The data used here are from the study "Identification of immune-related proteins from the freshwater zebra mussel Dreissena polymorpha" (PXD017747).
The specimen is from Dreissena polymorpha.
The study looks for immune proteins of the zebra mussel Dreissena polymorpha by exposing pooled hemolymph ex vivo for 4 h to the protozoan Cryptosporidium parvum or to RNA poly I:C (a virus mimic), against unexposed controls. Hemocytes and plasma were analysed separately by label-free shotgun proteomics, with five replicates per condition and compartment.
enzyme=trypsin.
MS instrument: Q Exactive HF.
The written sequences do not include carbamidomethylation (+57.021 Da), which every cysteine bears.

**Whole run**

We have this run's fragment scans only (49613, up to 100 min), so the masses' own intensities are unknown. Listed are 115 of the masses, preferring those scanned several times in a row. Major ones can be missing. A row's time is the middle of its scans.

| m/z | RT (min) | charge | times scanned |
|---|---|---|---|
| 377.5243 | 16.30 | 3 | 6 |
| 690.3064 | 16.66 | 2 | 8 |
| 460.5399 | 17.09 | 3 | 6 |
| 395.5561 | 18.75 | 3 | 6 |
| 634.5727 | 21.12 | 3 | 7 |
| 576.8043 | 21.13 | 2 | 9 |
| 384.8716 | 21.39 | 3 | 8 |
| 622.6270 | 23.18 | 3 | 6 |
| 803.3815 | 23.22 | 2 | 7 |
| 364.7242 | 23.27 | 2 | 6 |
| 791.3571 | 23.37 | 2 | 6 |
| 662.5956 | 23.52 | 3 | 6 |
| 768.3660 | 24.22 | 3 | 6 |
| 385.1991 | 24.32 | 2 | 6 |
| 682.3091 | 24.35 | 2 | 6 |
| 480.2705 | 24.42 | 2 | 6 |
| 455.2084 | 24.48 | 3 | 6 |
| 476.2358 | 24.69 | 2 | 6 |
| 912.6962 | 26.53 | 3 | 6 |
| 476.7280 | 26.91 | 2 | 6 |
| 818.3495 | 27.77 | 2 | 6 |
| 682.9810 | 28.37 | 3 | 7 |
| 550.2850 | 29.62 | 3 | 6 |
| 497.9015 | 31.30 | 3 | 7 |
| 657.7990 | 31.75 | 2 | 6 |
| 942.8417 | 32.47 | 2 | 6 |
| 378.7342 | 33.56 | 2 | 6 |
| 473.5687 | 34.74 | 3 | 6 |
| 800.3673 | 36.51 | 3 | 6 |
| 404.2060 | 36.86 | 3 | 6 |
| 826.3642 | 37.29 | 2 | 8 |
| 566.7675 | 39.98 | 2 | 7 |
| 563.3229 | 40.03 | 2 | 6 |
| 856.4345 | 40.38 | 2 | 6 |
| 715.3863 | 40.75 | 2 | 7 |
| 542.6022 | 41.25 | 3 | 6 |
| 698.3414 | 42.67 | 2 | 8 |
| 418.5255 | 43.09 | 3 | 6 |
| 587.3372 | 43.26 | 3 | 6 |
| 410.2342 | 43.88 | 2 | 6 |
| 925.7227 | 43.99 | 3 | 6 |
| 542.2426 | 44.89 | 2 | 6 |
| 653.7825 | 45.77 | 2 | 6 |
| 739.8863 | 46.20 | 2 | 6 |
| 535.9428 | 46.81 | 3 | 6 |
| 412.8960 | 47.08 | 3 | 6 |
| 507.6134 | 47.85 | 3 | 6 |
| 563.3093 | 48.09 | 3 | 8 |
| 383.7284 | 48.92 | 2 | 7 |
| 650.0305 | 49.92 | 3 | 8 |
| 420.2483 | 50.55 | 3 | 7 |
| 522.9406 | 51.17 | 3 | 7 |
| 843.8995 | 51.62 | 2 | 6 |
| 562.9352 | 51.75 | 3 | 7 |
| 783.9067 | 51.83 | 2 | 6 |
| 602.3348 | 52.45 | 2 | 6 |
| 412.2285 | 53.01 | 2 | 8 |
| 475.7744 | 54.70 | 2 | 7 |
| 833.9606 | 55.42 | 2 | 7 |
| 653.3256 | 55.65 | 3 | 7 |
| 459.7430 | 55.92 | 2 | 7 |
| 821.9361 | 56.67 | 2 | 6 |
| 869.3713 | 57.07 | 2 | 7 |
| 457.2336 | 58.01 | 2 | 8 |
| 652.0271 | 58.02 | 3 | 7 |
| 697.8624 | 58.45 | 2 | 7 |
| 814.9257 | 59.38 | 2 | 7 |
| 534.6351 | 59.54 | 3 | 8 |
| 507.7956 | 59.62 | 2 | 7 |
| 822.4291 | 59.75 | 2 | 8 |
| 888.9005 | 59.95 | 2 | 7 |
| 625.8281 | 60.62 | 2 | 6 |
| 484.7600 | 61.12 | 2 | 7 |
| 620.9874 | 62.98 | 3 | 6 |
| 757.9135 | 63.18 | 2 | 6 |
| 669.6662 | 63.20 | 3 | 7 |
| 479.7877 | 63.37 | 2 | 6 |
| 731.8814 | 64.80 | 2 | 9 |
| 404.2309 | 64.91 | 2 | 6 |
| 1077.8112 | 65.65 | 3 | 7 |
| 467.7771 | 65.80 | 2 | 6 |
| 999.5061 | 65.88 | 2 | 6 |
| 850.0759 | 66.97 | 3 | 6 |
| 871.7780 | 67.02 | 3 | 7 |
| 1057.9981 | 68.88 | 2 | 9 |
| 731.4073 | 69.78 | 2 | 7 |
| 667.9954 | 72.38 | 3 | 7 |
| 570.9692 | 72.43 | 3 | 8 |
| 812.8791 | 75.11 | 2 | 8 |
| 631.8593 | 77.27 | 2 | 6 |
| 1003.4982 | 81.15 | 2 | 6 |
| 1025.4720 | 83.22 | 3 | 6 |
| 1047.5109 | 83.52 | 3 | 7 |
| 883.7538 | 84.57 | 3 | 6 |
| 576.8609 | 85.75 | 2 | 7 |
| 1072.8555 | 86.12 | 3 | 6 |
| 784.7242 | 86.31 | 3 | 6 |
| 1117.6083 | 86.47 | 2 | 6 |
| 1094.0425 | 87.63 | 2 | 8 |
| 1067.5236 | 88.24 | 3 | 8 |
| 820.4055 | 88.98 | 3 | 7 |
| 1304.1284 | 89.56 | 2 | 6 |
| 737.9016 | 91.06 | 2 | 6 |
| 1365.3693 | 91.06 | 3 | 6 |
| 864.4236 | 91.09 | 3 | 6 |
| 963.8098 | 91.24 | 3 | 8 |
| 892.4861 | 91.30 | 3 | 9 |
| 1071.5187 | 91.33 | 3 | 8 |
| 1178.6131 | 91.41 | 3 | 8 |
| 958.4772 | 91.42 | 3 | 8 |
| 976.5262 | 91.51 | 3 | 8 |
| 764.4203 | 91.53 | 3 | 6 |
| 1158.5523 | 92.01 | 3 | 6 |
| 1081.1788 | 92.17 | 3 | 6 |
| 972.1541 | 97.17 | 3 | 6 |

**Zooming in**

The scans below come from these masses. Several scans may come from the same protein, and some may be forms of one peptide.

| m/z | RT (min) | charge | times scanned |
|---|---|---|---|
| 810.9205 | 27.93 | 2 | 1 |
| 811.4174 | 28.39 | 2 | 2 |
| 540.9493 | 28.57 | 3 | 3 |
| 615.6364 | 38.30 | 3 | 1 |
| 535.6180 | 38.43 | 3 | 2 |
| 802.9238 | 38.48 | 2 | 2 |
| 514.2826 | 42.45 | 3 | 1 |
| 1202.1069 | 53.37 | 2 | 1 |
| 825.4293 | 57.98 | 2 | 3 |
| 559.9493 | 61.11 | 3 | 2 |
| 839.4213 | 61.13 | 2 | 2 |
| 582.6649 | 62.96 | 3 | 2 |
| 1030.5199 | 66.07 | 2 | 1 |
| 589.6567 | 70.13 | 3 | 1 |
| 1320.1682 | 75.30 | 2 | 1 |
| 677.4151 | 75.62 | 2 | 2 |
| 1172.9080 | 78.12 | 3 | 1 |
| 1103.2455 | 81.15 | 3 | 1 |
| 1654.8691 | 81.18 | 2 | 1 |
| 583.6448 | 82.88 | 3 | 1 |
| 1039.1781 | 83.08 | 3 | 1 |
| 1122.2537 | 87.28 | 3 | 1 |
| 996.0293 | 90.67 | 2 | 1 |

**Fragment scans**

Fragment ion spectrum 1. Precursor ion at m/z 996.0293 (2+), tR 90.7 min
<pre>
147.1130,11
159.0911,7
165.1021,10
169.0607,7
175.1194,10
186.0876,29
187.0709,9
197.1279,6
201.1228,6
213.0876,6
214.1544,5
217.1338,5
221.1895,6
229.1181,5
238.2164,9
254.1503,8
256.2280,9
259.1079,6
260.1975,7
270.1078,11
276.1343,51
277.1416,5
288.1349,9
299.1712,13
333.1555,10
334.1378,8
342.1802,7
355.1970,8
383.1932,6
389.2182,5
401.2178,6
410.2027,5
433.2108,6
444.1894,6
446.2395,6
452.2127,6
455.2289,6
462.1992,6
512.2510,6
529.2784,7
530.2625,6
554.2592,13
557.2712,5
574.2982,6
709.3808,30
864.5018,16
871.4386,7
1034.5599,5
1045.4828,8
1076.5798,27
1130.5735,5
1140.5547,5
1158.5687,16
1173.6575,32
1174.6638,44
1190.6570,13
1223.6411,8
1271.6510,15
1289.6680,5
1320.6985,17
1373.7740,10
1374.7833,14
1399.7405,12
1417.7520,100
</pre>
Possible identities:
1) GQFQLPPFPDFGTWIIK	99%
Protein: Complement component C3 (DPMN_128616, A0A9D4H4B5)
Peak annotations:
y1	147.1130
imm(W)	159.0911
b2-17	169.0607
b2	186.0876
y2	260.1975
b3	333.1555
int PPF	342.1802
int FQL	389.2182
int TWI	401.2178
b4-17	444.1894
int PPFPD	554.2592
b5-17	557.2712
b5	574.2982
y12^2	709.3808
y7	864.5018
y9	1076.5798
y10	1223.6411
y11	1320.6985
y12-18	1399.7405
y12	1417.7520

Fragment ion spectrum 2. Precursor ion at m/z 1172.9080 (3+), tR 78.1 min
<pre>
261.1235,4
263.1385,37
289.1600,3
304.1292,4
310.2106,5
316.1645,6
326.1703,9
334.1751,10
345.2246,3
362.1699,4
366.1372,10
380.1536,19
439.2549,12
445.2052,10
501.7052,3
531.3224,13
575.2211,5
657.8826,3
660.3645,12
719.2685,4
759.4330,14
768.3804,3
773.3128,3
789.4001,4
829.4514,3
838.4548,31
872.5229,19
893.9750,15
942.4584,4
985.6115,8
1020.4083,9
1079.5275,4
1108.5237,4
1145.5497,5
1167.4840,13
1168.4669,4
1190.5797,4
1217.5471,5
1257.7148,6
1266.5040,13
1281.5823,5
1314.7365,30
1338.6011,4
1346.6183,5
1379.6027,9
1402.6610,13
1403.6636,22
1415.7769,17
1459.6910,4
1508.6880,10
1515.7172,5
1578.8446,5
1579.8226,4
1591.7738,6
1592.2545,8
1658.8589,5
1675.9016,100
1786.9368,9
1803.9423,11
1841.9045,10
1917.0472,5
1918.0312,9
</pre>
Possible identities:
1) VYAPAFENCATEM(ox)VLQPYTGGSQILVEKVER picked at isotope +1	50%
2) VYAPAFEN(deam)CATEM(ox)VLQPYTGGSQILVEKVER	35%
A deamidated peptide is hard to tell from a heavier isotope of the unmodified one.
Protein: Complement component C3 (DPMN_128616, A0A9D4H4B5)
Peak annotations (best match):
int PY	261.1235
b2	263.1385
b3-18	316.1645
b3	334.1751
int PYT	362.1699
int PAFE	445.2052
y4	531.3224
y12^2	657.8826
y5	660.3645
y6	759.4330
y15-18^2	829.4514
y15^2	838.4548
y7	872.5229
y16-17^2	893.9750
y8	985.6115
y11	1257.7148
y12	1314.7365
y13	1415.7769
y14	1578.8446
y28^2	1591.7738
y15-17	1658.8589
y15	1675.9016
y16-17	1786.9368
y16	1803.9423
y17	1917.0472

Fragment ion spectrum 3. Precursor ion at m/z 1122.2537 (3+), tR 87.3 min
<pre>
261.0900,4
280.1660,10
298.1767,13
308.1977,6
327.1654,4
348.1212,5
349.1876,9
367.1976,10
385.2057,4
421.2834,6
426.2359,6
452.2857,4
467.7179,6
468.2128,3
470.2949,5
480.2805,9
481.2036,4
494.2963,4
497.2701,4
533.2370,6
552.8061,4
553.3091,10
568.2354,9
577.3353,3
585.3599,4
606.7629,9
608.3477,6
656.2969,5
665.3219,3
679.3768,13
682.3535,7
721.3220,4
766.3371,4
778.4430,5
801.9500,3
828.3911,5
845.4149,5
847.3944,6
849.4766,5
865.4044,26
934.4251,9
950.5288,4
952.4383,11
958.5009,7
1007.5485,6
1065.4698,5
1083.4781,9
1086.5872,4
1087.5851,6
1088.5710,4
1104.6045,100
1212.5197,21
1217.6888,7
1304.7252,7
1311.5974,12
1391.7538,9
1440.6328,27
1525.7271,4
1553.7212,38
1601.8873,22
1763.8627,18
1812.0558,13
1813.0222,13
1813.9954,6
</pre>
Possible identities:
1) HLDDSPTVSMEVELPLPLSSLPGTAVANAYIK	99%
Protein: Complement component C3 (DPMN_128616, A0A9D4H4B5)
Peak annotations:
int ME	261.0900
int PTV-18	280.1660
int PTV	298.1767
int PLP	308.1977
int PGTA	327.1654
int SME	348.1212
int SPTV	385.2057
int LPLP	421.2834
int PGTAV	426.2359
b9-18^2	467.7179
b4	481.2036
y4	494.2963
int PGTAVA	497.2701
b10-18^2	533.2370
y11^2	552.8061
b5	568.2354
b11^2	606.7629
b12^2	656.2969
y6	679.3768
b7	766.3371
y7	778.4430
b8-18	847.3944
y8	849.4766
b8	865.4044
b9-18	934.4251
y9	950.5288
b9	952.4383
y10	1007.5485
b10-18	1065.4698
b10	1083.4781
y11-18	1086.5872
y11-17	1087.5851
y11	1104.6045
b11	1212.5197
y12	1217.6888
y13	1304.7252
b12	1311.5974
y14	1391.7538
b13	1440.6328
a14	1525.7271
b14	1553.7212
y16	1601.8873
b16	1763.8627

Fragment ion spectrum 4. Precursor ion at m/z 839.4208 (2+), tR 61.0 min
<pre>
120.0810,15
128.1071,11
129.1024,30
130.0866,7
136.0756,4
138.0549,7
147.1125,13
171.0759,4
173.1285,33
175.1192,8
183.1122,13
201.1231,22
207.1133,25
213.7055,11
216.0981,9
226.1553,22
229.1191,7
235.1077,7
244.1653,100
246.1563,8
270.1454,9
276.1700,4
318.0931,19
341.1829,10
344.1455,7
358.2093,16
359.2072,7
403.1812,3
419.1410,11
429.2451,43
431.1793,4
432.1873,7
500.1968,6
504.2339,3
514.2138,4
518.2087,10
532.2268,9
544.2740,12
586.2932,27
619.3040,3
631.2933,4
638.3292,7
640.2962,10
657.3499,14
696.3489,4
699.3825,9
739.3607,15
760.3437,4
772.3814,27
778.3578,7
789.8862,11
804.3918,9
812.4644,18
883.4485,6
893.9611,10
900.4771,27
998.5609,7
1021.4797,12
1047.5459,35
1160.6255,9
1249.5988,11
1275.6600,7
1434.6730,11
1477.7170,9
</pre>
Possible identities:
1) VTSDDLFKDIDANPK	99%
Protein: Complement component C3 (DPMN_128616, A0A9D4H4B5)
Peak annotations:
imm(F)	120.0810
y1-18	129.1024
y1-17	130.0866
y1	147.1125
a2	173.1285
b2-18	183.1122
b2	201.1231
y2-18	226.1553
int DL	229.1191
y2	244.1653
b3-18	270.1454
int FK	276.1700
int SDD	318.0931
y3-17	341.1829
int DDL	344.1455
y3	358.2093
b4	403.1812
int TSDD	419.1410
y4	429.2451
int SDDL	431.1793
b5-18	500.1968
b5	518.2087
y5	544.2740
b6	631.2933
y11^2	638.3292
y6	657.3499
y13^2	739.3607
b7-18	760.3437
y7	772.3814
b7	778.3578
y14^2	789.8862
y8-17	883.4485
y8	900.4771
b9	1021.4797
y9	1047.5459
y10	1160.6255
b11	1249.5988
y11	1275.6600
b13	1434.6730
y13	1477.7170

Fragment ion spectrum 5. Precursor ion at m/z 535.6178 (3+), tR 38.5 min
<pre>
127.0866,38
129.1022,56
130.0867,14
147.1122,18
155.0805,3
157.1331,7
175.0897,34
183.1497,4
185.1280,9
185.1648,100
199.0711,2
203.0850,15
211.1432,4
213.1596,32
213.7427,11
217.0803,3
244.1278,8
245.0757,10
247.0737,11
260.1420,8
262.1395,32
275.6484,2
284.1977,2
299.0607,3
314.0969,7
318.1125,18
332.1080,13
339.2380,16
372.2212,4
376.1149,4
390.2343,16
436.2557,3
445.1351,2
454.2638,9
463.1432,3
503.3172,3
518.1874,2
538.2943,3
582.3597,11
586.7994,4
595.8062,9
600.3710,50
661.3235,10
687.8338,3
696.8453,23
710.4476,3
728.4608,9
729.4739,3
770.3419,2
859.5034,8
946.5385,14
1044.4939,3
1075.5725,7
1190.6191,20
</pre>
Possible identities:
1) VLAMDESMKPIKDK	99%
Protein: Complement component C3 (DPMN_128616, A0A9D4H4B5)
Peak annotations:
y1-18	129.1022
y1-17	130.0867
y1	147.1122
int LA-28	157.1331
int AM-28	175.0897
int PI-28	183.1497
int LA	185.1280
a2	185.1648
int ES-18	199.0711
int AM	203.0850
int PI	211.1432
b2	213.1596
int ES	217.0803
y2-18	244.1278
int DE	245.0757
int MD	247.0737
int MK	260.1420
y2	262.1395
b3	284.1977
int DES-18	314.0969
int AMD	318.1125
int DES	332.1080
int KPI	339.2380
y3-18	372.2212
int MDE	376.1149
y3	390.2343
int PIKD	454.2638
y4	503.3172
y9^2	538.2943
y5-18	582.3597
y10-18^2	586.7994
y10^2	595.8062
y5	600.3710
y11^2	661.3235
y12-18^2	687.8338
y12^2	696.8453
y6-18	710.4476
y6	728.4608
y7	859.5034
y8	946.5385
y9	1075.5725
y10	1190.6191

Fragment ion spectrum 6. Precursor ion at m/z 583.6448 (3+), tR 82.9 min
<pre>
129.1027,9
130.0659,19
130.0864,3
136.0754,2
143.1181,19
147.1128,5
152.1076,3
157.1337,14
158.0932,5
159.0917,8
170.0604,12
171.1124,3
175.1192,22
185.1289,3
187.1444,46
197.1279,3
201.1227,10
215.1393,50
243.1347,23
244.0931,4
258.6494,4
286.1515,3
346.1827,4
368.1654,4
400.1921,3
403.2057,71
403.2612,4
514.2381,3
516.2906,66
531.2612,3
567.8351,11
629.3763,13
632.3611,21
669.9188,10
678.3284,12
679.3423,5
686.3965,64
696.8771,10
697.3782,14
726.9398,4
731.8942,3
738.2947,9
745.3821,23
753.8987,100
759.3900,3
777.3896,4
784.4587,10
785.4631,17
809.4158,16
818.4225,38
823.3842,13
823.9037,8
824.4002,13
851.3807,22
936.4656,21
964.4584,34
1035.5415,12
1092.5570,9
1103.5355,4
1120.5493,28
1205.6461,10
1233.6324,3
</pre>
Possible identities:
1) LENEETLLVGILGNGR with a sodium ion in place of a proton (+21.982 Da) (unlocalised)	90%
Protein: Complement component C3 (DPMN_128616, A0A9D4H4B5)
Peak annotations:
int GI-28	143.1181
y1-17	158.0932
int GI	171.1124
y1	175.1192
a2	215.1393
b2	243.1347
int EN	244.0931
y5^2	258.6494
y3	346.1827
y4	403.2057
y5	516.2906
y6	629.3763
y12^2	632.3611
y7	686.3965
y13^2	696.8771
y13^2 M+1	697.3782
b6	738.2947
y14-17^2	745.3821
y14^2	753.8987
y8	785.4631
y15-18^2	809.4158
y15^2	818.4225
a7	823.3842
b7	851.3807
a8	936.4656
b8	964.4584
a10	1092.5570
b10-17	1103.5355
b10	1120.5493
a11	1205.6461
b11	1233.6324

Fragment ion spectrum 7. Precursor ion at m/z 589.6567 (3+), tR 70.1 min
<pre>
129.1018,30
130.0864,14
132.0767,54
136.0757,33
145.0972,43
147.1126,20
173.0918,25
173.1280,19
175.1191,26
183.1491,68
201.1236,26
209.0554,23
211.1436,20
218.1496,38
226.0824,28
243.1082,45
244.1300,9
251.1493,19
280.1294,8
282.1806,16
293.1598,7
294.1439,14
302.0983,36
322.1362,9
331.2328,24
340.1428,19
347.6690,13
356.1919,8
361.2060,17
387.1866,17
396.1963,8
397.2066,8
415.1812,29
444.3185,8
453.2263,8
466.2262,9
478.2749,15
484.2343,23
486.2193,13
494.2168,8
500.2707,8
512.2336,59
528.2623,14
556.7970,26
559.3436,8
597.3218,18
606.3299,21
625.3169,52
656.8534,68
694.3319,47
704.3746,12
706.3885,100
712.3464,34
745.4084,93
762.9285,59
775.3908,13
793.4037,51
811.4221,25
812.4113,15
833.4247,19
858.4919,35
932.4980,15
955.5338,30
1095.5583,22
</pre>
Possible identities:
1) NQIVTVYVEYLNRR	99%
Protein: Complement component C3 (DPMN_128616, A0A9D4H4B5)
Peak annotations:
imm(Y)	136.0757
y1	175.1191
b2-17	226.0824
b2	243.1082
b3	356.1919
y5^2	361.2060
y8^2	556.7970
y9-18^2	597.3218
y9^2	606.3299
y10^2	656.8534
y11^2	706.3885
y12^2	762.9285
y6-17	833.4247
y7-17	932.4980
y8-17	1095.5583
Further peaks fit a co-eluting peptide: TAAMHLSVPLGEDIIAK [z=3] - y1 147.1126, b2 173.0918, y2 218.1496, b3 244.1300, y3 331.2328, y4 444.3185, y5 559.3436, b7 712.3464, y7 745.4084, y8 858.4919

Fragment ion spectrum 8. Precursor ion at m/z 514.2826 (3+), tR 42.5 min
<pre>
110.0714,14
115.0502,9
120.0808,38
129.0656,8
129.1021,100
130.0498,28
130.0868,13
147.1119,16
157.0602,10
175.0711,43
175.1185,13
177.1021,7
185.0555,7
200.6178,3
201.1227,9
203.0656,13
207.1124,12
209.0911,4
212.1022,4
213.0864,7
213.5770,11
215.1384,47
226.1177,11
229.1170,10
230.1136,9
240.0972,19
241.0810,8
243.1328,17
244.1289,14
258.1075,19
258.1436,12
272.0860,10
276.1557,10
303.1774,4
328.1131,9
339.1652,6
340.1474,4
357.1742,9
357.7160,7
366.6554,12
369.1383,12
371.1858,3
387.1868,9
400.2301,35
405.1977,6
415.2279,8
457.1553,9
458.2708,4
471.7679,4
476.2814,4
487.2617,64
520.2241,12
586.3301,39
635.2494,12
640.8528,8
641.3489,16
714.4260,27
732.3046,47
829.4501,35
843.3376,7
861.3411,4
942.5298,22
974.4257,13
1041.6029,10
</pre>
Possible identities: not identified

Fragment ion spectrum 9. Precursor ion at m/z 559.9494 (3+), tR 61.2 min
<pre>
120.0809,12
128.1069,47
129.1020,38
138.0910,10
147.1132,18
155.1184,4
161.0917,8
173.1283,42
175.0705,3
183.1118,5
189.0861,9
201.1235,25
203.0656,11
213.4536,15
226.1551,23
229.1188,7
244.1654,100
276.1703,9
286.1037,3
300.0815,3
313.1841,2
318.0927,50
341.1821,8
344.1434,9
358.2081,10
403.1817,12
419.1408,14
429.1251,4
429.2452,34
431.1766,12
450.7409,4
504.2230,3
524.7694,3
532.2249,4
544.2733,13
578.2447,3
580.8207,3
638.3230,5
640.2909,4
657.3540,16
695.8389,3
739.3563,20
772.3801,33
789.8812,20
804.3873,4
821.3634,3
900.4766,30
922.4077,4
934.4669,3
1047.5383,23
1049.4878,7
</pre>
Same neutral mass as scan 4, at another charge and at about the same time. Shared peaks include that scan's y5, y6, y7, y8, y9, y11^2, y13^2 and y14^2.
Possible identities:
1) VTSDDLFKDIDANPK	99%
Protein: Complement component C3 (DPMN_128616, A0A9D4H4B5)
Peak annotations:
imm(F)	120.0809
y1-18	129.1020
y1	147.1132
int TS-28	161.0917
a2	173.1283
int SD-28	175.0705
b2-18	183.1118
int TS	189.0861
b2	201.1235
int SD	203.0656
y2-18	226.1551
int DL	229.1188
y2	244.1654
int FK	276.1703
int SDD-18	300.0815
int SDD	318.0927
y3-17	341.1821
int DDL	344.1434
y3	358.2081
b4	403.1817
int TSDD	419.1408
y4	429.2452
int SDDL	431.1766
y8^2	450.7409
y5	544.2733
y10^2	580.8207
y11^2	638.3230
y6	657.3540
y12^2	695.8389
y13^2	739.3563
y7	772.3801
y14^2	789.8812
y8	900.4766
y9	1047.5383

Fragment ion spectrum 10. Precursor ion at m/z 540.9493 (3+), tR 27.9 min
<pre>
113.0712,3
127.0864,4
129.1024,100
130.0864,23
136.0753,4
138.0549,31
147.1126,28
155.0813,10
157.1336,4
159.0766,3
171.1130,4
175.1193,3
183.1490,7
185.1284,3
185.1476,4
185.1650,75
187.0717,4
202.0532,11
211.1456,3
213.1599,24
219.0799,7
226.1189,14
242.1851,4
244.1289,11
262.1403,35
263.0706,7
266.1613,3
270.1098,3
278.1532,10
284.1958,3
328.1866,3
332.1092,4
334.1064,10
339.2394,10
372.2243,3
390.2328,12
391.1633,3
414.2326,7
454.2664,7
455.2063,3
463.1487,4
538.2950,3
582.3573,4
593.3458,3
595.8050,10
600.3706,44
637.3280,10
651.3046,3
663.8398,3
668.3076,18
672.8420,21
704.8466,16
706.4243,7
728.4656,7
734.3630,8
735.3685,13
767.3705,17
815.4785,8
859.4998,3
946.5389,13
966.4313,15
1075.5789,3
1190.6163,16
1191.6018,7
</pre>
Relative to scan 5, this peptide measures about 15.99 Da heavier. The peaks in common include scan 5's y5, y6, y7, y8, y9, y9^2, y10 and y10^2. Moved by the same mass, divided by the ion's charge: scan 5's y12^2 to 704.8466.
Possible identities:
1) VLAM(ox)DESMKPIKDK	99%
Protein: Complement component C3 (DPMN_128616, A0A9D4H4B5)
Peak annotations:
y1-18	129.1024
y1-17	130.0864
y1	147.1126
int LA-28	157.1336
int PI-28	183.1490
int LA	185.1284
a2	185.1650
int PI	211.1456
b2	213.1599
int AM(ox)	219.0799
int IK	242.1851
y2-18	244.1289
y2	262.1403
int M(ox)D	263.0706
b3	284.1958
int DES	332.1092
int AM(ox)D	334.1064
int KPI	339.2394
y3-18	372.2243
y3	390.2328
int PIKD	454.2664
int AM(ox)DE	463.1487
y9^2	538.2950
y5-18	582.3573
y10^2	595.8050
y5	600.3706
y12-64^2	672.8420
y12^2	704.8466
y6	728.4656
y7	859.4998
y8	946.5389
y9	1075.5789
y10	1190.6163

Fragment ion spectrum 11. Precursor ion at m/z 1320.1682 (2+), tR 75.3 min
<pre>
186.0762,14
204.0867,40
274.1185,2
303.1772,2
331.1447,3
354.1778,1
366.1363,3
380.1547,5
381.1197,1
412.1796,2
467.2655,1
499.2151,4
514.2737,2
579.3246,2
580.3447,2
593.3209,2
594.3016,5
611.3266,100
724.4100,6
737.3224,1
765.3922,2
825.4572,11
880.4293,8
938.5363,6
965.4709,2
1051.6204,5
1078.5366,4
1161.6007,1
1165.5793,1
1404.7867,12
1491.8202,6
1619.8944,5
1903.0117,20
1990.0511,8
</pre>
Possible identities:
1) GLCYGVSPGEQSPQQLITLPPNGAR	99%
Protein: Complement component C3 (DPMN_128616, A0A9D4H4B5)
Peak annotations:
y3	303.1772
b3	331.1447
int PQQ	354.1778
int CYG	381.1197
int PGEQ	412.1796
int PGEQS	499.2151
y5	514.2737
int PQQLI	580.3447
y6-17	594.3016
y6	611.3266
y7	724.4100
b7	737.3224
y8	825.4572
y9	938.5363
y10	1051.6204
y13	1404.7867
y14	1491.8202
y15	1619.8944
y18	1903.0117
y19	1990.0511

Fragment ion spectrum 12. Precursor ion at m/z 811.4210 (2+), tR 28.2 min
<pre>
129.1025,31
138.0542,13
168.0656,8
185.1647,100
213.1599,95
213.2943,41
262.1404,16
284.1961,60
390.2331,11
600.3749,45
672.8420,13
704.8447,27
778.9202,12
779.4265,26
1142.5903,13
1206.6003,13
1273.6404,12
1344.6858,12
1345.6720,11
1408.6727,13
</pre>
Possible identities:
1) VLAMDESM(ox)KPIKDK picked at isotope +1	90%
Protein: Complement component C3 (DPMN_128616, A0A9D4H4B5)
Peak annotations:
y1-18	129.1025
a2	185.1647
b2	213.1599
y2	262.1404
b3	284.1961
y3	390.2331
y5	600.3749
y12-64^2	672.8420
y12^2	704.8447
p-64^2	778.9202
p-64^2 M+1	779.4265
y10	1206.6003
y11-64	1273.6404
y12-64	1344.6858
y12	1408.6727

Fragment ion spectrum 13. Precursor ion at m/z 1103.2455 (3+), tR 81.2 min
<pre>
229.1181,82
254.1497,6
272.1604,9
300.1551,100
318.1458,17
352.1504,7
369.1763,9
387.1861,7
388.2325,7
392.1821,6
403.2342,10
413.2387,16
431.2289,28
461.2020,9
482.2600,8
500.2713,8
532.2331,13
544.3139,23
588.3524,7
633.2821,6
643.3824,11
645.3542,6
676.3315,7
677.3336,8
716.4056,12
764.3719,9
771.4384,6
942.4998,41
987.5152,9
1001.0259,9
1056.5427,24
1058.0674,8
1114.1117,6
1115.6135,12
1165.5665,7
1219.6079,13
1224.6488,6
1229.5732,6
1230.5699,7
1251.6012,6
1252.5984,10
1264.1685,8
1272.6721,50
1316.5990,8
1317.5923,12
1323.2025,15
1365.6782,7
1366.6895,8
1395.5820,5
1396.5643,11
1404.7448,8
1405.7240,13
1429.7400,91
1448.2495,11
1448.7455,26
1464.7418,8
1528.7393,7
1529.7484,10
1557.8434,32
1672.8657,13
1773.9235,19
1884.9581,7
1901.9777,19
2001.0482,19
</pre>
Possible identities:
1) DIALSYTPGYLIVQTDKPLYNPEQTVNVR	99%
Protein: Complement component C3 (DPMN_128616, A0A9D4H4B5)
Peak annotations:
b2	229.1181
a3	272.1604
b3	300.1551
int PGY	318.1458
int SYT	352.1504
y3	388.2325
b4	413.2387
int PGYL	431.2289
b5-18	482.2600
b5	500.2713
int PGYLI	544.3139
y5	588.3524
int PGYLIV	643.3824
y6	716.4056
b7	764.3719
y8	942.4998
y17^2	1001.0259
y9	1056.5427
y19^2	1114.1117
y10	1219.6079
y22-17^2	1264.1685
y22^2	1272.6721
y23^2	1323.2025
y24^2	1404.7448
y12	1429.7400
y25^2	1448.2495
y25^2 M+1	1448.7455
y13	1557.8434
y14	1672.8657
y15	1773.9235
y16-17	1884.9581
y16	1901.9777
y17	2001.0482

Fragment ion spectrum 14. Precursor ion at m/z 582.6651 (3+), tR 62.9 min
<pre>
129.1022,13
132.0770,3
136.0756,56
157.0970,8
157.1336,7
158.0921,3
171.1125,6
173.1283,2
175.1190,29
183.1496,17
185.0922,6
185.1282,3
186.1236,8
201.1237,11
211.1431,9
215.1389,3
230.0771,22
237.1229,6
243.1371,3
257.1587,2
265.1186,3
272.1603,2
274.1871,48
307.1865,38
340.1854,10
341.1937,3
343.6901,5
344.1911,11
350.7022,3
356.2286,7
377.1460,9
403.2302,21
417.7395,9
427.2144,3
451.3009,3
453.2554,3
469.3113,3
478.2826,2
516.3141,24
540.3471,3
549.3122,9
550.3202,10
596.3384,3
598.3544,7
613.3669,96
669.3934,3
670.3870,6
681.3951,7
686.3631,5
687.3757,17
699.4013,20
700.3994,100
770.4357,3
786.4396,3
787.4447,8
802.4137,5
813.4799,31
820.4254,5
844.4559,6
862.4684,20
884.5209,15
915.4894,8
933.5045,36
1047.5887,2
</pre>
Possible identities:
1) LGGKLETYAISPIEVR	99%
Protein: Complement component C3 (DPMN_128616, A0A9D4H4B5)
Peak annotations:
imm(Y)	136.0756
int SP-28	157.0970
int AI-28	157.1336
y1-17	158.0921
b2	171.1125
int IS-28	173.1283
y1	175.1190
int PI-28	183.1496
int SP	185.0922
int AI	185.1282
int GK	186.1236
int IS	201.1237
int PI	211.1431
int TY-28	237.1229
y2-17	257.1587
int TY	265.1186
int AIS	272.1603
y2	274.1871
y5^2	307.1865
int PIE	340.1854
y6^2	350.7022
b4	356.2286
y3	403.2302
b5-18	451.3009
b5	469.3113
y4	516.3141
y5-17	596.3384
b6	598.3544
y5	613.3669
b7-18	681.3951
y12-17^2	687.3757
b7	699.4013
y6	700.3994
b15^2	786.4396
y7	813.4799
b8-18	844.4559
b8	862.4684
y8	884.5209
b9-18	915.4894
b9	933.5045
y9	1047.5887

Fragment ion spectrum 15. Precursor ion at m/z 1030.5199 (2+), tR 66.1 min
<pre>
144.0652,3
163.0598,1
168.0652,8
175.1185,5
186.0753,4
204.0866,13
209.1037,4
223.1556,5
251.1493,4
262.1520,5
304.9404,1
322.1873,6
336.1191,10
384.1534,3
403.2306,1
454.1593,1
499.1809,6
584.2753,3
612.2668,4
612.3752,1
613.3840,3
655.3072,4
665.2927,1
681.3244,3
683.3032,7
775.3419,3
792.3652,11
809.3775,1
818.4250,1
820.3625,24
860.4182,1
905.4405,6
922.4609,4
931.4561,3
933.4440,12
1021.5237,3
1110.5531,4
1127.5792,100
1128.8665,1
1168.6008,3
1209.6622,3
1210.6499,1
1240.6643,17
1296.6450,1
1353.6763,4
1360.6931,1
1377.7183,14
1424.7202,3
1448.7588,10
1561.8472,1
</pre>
Possible identities:
1) DGYYLAHIPVANQNLESR	90%
Protein: Complement component C3 (DPMN_128616, A0A9D4H4B5)
Peak annotations:
y1	175.1185
int AH	209.1037
int HI-28	223.1556
int HI	251.1493
y2	262.1520
int LAH	322.1873
b3	336.1191
int GYY	384.1534
b4	499.1809
a5	584.2753
b5	612.2668
a6	655.3072
b6-18	665.2927
b6	683.3032
a7	792.3652
b7	820.3625
y7	860.4182
y8	931.4561
b8	933.4440
y10-17	1110.5531
y10	1127.5792
y11	1240.6643
b12-18	1296.6450
y12-17	1360.6931
y12	1377.7183
y13	1448.7588
y14	1561.8472

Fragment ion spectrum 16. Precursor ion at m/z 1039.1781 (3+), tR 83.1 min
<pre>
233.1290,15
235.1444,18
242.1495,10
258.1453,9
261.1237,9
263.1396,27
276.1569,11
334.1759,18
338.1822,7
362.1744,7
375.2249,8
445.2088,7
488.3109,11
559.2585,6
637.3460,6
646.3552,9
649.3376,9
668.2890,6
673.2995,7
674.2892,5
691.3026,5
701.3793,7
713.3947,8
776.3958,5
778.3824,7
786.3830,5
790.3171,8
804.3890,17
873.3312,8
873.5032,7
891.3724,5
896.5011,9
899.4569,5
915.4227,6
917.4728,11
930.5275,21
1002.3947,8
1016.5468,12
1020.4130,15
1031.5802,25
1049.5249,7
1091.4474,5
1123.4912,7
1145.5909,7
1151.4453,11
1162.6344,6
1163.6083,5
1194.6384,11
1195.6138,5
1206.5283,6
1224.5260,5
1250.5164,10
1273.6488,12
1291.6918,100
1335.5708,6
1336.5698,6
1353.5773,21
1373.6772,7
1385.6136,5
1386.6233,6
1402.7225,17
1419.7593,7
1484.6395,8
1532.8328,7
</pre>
Possible identities:
1) VYAPAFENCATEMVLQPYTGGSQILVEK	99%
Protein: Complement component C3 (DPMN_128616, A0A9D4H4B5)
Peak annotations:
int PY-28	233.1290
a2	235.1444
int LQ	242.1495
y2-18	258.1453
int PY	261.1237
b2	263.1396
y2	276.1569
b3	334.1759
int PYT	362.1744
y3	375.2249
int PAFE	445.2088
y4	488.3109
y12-18^2	637.3460
y12^2	646.3552
b6	649.3376
y13-18^2	701.3793
b7	778.3824
y8	873.5032
y9	930.5275
y10	1031.5802
b10	1123.4912
y11	1194.6384
b11-18	1206.5283
b11	1224.5260
y12	1291.6918
b12-18	1335.5708
b12-17	1336.5698
b12	1353.5773
y13-17	1402.7225
y13	1419.7593
b13	1484.6395
y14	1532.8328

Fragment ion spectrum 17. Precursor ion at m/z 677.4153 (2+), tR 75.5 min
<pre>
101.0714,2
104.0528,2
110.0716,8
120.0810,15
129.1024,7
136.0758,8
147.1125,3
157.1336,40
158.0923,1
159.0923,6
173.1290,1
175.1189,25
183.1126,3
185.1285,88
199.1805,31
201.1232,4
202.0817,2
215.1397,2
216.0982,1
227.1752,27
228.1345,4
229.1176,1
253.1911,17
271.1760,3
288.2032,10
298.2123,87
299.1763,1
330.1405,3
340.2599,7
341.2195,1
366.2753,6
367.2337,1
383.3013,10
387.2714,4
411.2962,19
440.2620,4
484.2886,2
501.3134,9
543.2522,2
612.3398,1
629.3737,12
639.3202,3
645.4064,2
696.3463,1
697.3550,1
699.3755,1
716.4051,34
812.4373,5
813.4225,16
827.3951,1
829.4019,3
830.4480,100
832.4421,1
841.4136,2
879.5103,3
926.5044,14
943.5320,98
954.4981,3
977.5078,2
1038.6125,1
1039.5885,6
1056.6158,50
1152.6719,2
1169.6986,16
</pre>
Possible identities:
1) ALLLLNSQNVLR	99%
Protein: Complement component C3 (DPMN_128616, A0A9D4H4B5)
Peak annotations:
imm(Q)	101.0714
a2	157.1336
y1-17	158.0923
y1	175.1189
b2	185.1285
int LL-28	199.1805
int NS	202.0817
int SQ	216.0982
int LL	227.1752
int LN	228.1345
y2-17	271.1760
y2	288.2032
b3	298.2123
int NSQ	330.1405
int LLL	340.2599
int LLN	341.2195
a4	383.3013
y3	387.2714
b4	411.2962
y4-17	484.2886
y4	501.3134
y5	629.3737
y6-17	699.3755
y6	716.4051
y7-18	812.4373
y7-17	813.4225
y7	830.4480
y8-17	926.5044
y8	943.5320
y9-18	1038.6125
y9-17	1039.5885
y9	1056.6158
y10-17	1152.6719
y10	1169.6986

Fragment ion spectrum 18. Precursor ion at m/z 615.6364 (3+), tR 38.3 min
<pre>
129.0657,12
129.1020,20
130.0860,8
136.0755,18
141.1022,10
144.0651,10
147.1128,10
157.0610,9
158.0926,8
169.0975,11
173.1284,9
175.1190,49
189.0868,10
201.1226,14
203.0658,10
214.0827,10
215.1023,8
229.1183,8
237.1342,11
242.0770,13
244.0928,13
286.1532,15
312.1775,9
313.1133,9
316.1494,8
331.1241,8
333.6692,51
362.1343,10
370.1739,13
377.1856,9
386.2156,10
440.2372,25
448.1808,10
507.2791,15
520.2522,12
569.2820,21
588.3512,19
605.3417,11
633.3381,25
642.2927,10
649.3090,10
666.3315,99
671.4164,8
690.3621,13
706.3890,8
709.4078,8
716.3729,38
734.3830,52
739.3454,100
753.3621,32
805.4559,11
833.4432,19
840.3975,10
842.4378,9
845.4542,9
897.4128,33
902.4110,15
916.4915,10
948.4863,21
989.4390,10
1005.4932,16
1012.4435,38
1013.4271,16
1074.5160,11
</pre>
Possible identities:
1) ERFSLTVDGSSPEQHR	99%
Protein: Complement component C3 (DPMN_128616, A0A9D4H4B5)
Peak annotations:
y1-17	158.0926
int SL-28	173.1284
y1	175.1190
int SL	201.1226
int VD	215.1023
b2	286.1532
y2	312.1775
int TVD	316.1494
y5^2	333.6692
y6^2	377.1856
y3	440.2372
b4	520.2522
y4	569.2820
a5	605.3417
b5	633.3381
y5-17	649.3090
y5	666.3315
a6	706.3890
b6-18	716.3729
b6	734.3830
y6	753.3621
a7	805.4559
b7	833.4432
y7	840.3975
y8	897.4128
b8	948.4863
b9	1005.4932
y9	1012.4435
b10-18	1074.5160

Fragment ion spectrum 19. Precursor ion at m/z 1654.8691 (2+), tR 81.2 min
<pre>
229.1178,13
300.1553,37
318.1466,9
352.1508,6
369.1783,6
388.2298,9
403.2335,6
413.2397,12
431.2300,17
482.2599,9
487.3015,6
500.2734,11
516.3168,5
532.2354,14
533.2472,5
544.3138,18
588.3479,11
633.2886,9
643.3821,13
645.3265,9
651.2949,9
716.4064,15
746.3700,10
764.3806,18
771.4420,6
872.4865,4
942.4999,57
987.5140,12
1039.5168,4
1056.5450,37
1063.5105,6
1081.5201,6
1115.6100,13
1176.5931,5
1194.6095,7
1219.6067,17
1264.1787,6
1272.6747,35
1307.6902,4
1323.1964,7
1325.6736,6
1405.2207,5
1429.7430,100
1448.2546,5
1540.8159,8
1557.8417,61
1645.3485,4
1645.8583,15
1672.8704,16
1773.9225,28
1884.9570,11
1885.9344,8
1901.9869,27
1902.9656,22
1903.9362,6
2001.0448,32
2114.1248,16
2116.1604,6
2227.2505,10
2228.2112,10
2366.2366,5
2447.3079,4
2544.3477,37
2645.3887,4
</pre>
Possible identities:
1) DIALSYTPGYLIVQTDKPLYNPEQTVNVR picked at isotope +1	99%
Protein: Complement component C3 (DPMN_128616, A0A9D4H4B5)
Peak annotations:
b2	229.1178
b3	300.1553
int PGY	318.1466
int SYT	352.1508
y3	388.2298
b4	413.2397
int PGYL	431.2300
b5-18	482.2599
y4	487.3015
b5	500.2734
int PGYLI	544.3138
y5	588.3479
int PGYLIV	643.3821
b6-18	645.3265
y6	716.4064
b7-18	746.3700
b7	764.3806
y8	942.4999
y9-17	1039.5168
y9	1056.5450
b10-18	1063.5105
b10	1081.5201
b11-18	1176.5931
b11	1194.6095
y10	1219.6067
y22-17^2	1264.1787
y22^2	1272.6747
b12	1307.6902
y23^2	1323.1964
y12	1429.7430
y25^2	1448.2546
y13-17	1540.8159
y13	1557.8417
p-18^2	1645.3485
p-17^2	1645.8583
y14	1672.8704
y15	1773.9225
y16-17	1884.9570
y16	1901.9869
y17	2001.0448
y18	2114.1248
b21	2366.2366
y21	2447.3079
y22	2544.3477
y23	2645.3887

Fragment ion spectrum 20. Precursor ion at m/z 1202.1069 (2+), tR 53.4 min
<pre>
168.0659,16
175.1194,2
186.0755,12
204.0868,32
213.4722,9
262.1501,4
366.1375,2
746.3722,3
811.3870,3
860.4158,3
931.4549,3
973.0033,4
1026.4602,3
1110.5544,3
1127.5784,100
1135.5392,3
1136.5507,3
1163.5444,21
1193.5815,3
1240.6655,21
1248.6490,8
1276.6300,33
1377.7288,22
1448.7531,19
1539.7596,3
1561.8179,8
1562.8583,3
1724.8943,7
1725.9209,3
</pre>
Compared with scan 15, this peptide measures about 343.17 Da heavier. Recurring here: scan 15's y2, y7, y8, y10, y11, y12, y13 and y14. Moved by the same mass: scan 15's b7 to 1163.5444 (b10 here), b8 to 1276.6300 (b11 here).
Possible identities:
1) TNKDGYYLAHIPVANQNLESR	99%
Protein: Complement component C3 (DPMN_128616, A0A9D4H4B5)
Peak annotations:
y1	175.1194
y2	262.1501
y6	746.3722
y7	860.4158
y8	931.4549
y17^2	973.0033
y10-17	1110.5544
y10	1127.5784
b10	1163.5444
p-17^2	1193.5815
y11	1240.6655
b11	1276.6300
y12	1377.7288
y13	1448.7531
y14	1561.8179
y15	1724.8943

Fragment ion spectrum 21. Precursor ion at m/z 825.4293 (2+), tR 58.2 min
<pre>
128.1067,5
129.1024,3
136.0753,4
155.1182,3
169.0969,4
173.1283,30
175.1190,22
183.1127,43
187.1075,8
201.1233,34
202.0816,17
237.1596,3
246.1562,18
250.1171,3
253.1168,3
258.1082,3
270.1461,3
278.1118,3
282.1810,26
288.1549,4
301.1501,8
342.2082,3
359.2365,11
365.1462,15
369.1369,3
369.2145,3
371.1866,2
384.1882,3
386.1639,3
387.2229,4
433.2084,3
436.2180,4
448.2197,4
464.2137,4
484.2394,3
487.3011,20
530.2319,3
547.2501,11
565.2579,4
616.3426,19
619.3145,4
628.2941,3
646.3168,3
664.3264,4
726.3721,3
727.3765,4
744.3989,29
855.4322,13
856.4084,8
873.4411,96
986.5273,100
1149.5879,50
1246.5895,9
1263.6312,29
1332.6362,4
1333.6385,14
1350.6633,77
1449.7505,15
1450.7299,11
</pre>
Possible identities:
1) VTVSNYIEQEQIAR	99%
Protein: Complement component C3 (DPMN_128616, A0A9D4H4B5)
Peak annotations:
imm(Y)	136.0753
int VS-18	169.0969
a2	173.1283
y1	175.1190
b2-18	183.1127
int VS	187.1075
b2	201.1233
int SN	202.0816
y2	246.1562
int NY-28	250.1171
int EQ	258.1082
int TVS-18	270.1461
int NY	278.1118
b3-18	282.1810
int TVS	288.1549
int VSN	301.1501
y3	359.2365
int SNY	365.1462
b4-18	369.2145
int QEQ	386.1639
b4	387.2229
int VSNY	464.2137
b5-17	484.2394
y4	487.3011
y5	616.3426
b6-18	646.3168
b6	664.3264
y6-17	727.3765
y6	744.3989
y7-18	855.4322
y7-17	856.4084
y7	873.4411
y8	986.5273
y9	1149.5879
y10	1263.6312
y11-17	1333.6385
y11	1350.6633

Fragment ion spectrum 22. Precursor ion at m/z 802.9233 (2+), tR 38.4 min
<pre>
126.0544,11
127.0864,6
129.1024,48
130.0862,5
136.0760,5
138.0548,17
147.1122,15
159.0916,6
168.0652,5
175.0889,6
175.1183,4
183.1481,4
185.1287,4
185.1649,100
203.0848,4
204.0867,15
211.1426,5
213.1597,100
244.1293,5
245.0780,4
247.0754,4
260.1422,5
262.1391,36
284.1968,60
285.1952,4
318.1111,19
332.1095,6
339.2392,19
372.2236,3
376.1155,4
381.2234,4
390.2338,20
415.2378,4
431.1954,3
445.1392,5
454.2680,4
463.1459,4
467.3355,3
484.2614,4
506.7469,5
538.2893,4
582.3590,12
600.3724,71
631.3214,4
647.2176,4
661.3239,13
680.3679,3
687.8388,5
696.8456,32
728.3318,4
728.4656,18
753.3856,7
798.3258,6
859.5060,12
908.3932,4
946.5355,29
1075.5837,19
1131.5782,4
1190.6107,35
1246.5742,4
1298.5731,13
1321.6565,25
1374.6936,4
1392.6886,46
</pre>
The same neutral mass as scan 5, at another charge and at about the same time. Shared peaks include that scan's y6, y7, y8, y9, y9^2, y10, y11^2 and y12^2.
Possible identities:
1) VLAMDESMKPIKDK	99%
Protein: Complement component C3 (DPMN_128616, A0A9D4H4B5)
Peak annotations:
y1-18	129.1024
y1-17	130.0862
y1	147.1122
int AM-28	175.0889
int PI-28	183.1481
int LA	185.1287
a2	185.1649
int AM	203.0848
int PI	211.1426
b2	213.1597
y2-18	244.1293
int DE	245.0780
int MD	247.0754
int MK	260.1422
y2	262.1391
b3	284.1968
int AMD	318.1111
int DES	332.1095
int KPI	339.2392
y3-18	372.2236
int MDE	376.1155
y3	390.2338
b4	415.2378
int LAMD	431.1954
int PIKD	454.2680
int MDES	463.1459
int KPIK	467.3355
y9^2	538.2893
y5-18	582.3590
y5	600.3724
y11^2	661.3239
y12-18^2	687.8388
y12^2	696.8456
b7-18	728.3318
y6	728.4656
y13^2	753.3856
y7	859.5060
y8	946.5355
y9	1075.5837
y10	1190.6107
y11	1321.6565
y12-18	1374.6936
y12	1392.6886

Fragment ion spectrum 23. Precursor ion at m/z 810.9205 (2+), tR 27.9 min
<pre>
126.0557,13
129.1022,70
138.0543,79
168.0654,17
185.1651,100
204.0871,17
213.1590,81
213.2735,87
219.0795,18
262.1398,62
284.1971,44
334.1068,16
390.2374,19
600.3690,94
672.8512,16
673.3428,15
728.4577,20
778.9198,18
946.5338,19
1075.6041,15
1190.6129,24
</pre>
The same neutral mass as scan 10, at another charge and at about the same time. Shared peaks include scan 10's b2, b3, y2, y3, y5, y6, y8 and y10.
Possible identities:
1) VLAM(ox)DESMKPIKDK	99%
Protein: Complement component C3 (DPMN_128616, A0A9D4H4B5)
Peak annotations:
y1-18	129.1022
a2	185.1651
b2	213.1590
int AM(ox)	219.0795
y2	262.1398
b3	284.1971
int AM(ox)D	334.1068
y3	390.2374
y5	600.3690
y6	728.4577
p-64^2	778.9198
y8	946.5338
y10	1190.6129

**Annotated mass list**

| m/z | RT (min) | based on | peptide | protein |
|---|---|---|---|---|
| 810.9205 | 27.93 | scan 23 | VLAM(ox)DESMKPIKDK | Complement component C3 (A0A9D4H4B5) |
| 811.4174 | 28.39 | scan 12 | VLAMDESM(ox)KPIKDK picked at isotope +1 | Complement component C3 (A0A9D4H4B5) |
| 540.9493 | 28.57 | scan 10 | VLAM(ox)DESMKPIKDK | Complement component C3 (A0A9D4H4B5) |
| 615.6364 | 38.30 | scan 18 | ERFSLTVDGSSPEQHR | Complement component C3 (A0A9D4H4B5) |
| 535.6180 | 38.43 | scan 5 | VLAMDESMKPIKDK | Complement component C3 (A0A9D4H4B5) |
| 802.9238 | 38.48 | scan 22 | VLAMDESMKPIKDK | Complement component C3 (A0A9D4H4B5) |
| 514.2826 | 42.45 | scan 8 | no label | - |
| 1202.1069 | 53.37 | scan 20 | TNKDGYYLAHIPVANQNLESR | Complement component C3 (A0A9D4H4B5) |
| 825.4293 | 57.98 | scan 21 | VTVSNYIEQEQIAR | Complement component C3 (A0A9D4H4B5) |
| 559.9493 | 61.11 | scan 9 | VTSDDLFKDIDANPK | Complement component C3 (A0A9D4H4B5) |
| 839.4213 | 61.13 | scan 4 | VTSDDLFKDIDANPK | Complement component C3 (A0A9D4H4B5) |
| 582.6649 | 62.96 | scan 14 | LGGKLETYAISPIEVR | Complement component C3 (A0A9D4H4B5) |
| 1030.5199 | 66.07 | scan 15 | DGYYLAHIPVANQNLESR | Complement component C3 (A0A9D4H4B5) |
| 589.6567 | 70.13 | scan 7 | NQIVTVYVEYLNRR | Complement component C3 (A0A9D4H4B5) |
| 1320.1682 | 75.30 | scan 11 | GLCYGVSPGEQSPQQLITLPPNGAR | Complement component C3 (A0A9D4H4B5) |
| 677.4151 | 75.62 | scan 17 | ALLLLNSQNVLR | Complement component C3 (A0A9D4H4B5) |
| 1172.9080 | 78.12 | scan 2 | VYAPAFENCATEM(ox)VLQPYTGGSQILVEKVER picked at isotope +1 (uncertain) | Complement component C3 (A0A9D4H4B5) |
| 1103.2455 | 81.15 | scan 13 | DIALSYTPGYLIVQTDKPLYNPEQTVNVR | Complement component C3 (A0A9D4H4B5) |
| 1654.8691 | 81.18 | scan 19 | DIALSYTPGYLIVQTDKPLYNPEQTVNVR picked at isotope +1 | Complement component C3 (A0A9D4H4B5) |
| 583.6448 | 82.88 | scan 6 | LENEETLLVGILGNGR with a sodium ion in place of a proton (+21.982 Da) (unlocalised) | Complement component C3 (A0A9D4H4B5) |
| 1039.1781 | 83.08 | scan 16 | VYAPAFENCATEMVLQPYTGGSQILVEK | Complement component C3 (A0A9D4H4B5) |
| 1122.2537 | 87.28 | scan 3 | HLDDSPTVSMEVELPLPLSSLPGTAVANAYIK | Complement component C3 (A0A9D4H4B5) |
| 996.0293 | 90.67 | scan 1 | GQFQLPPFPDFGTWIIK | Complement component C3 (A0A9D4H4B5) |

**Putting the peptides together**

- Scans 1, 2, 3, 4, 5, 6, 7, 9, 10, 11, 12, 13, 14, 15, 16, 17, 18, 19, 20, 21, 22 and 23: 16 peptides of Complement component C3 (DPMN_128616, A0A9D4H4B5). These scans cover residues 31-60, 81-95, 117-159, 190-206, 209-224, 384-420, 424-454, 579-590, 842-855, 863-887 and 963-994 of its 1083 residues.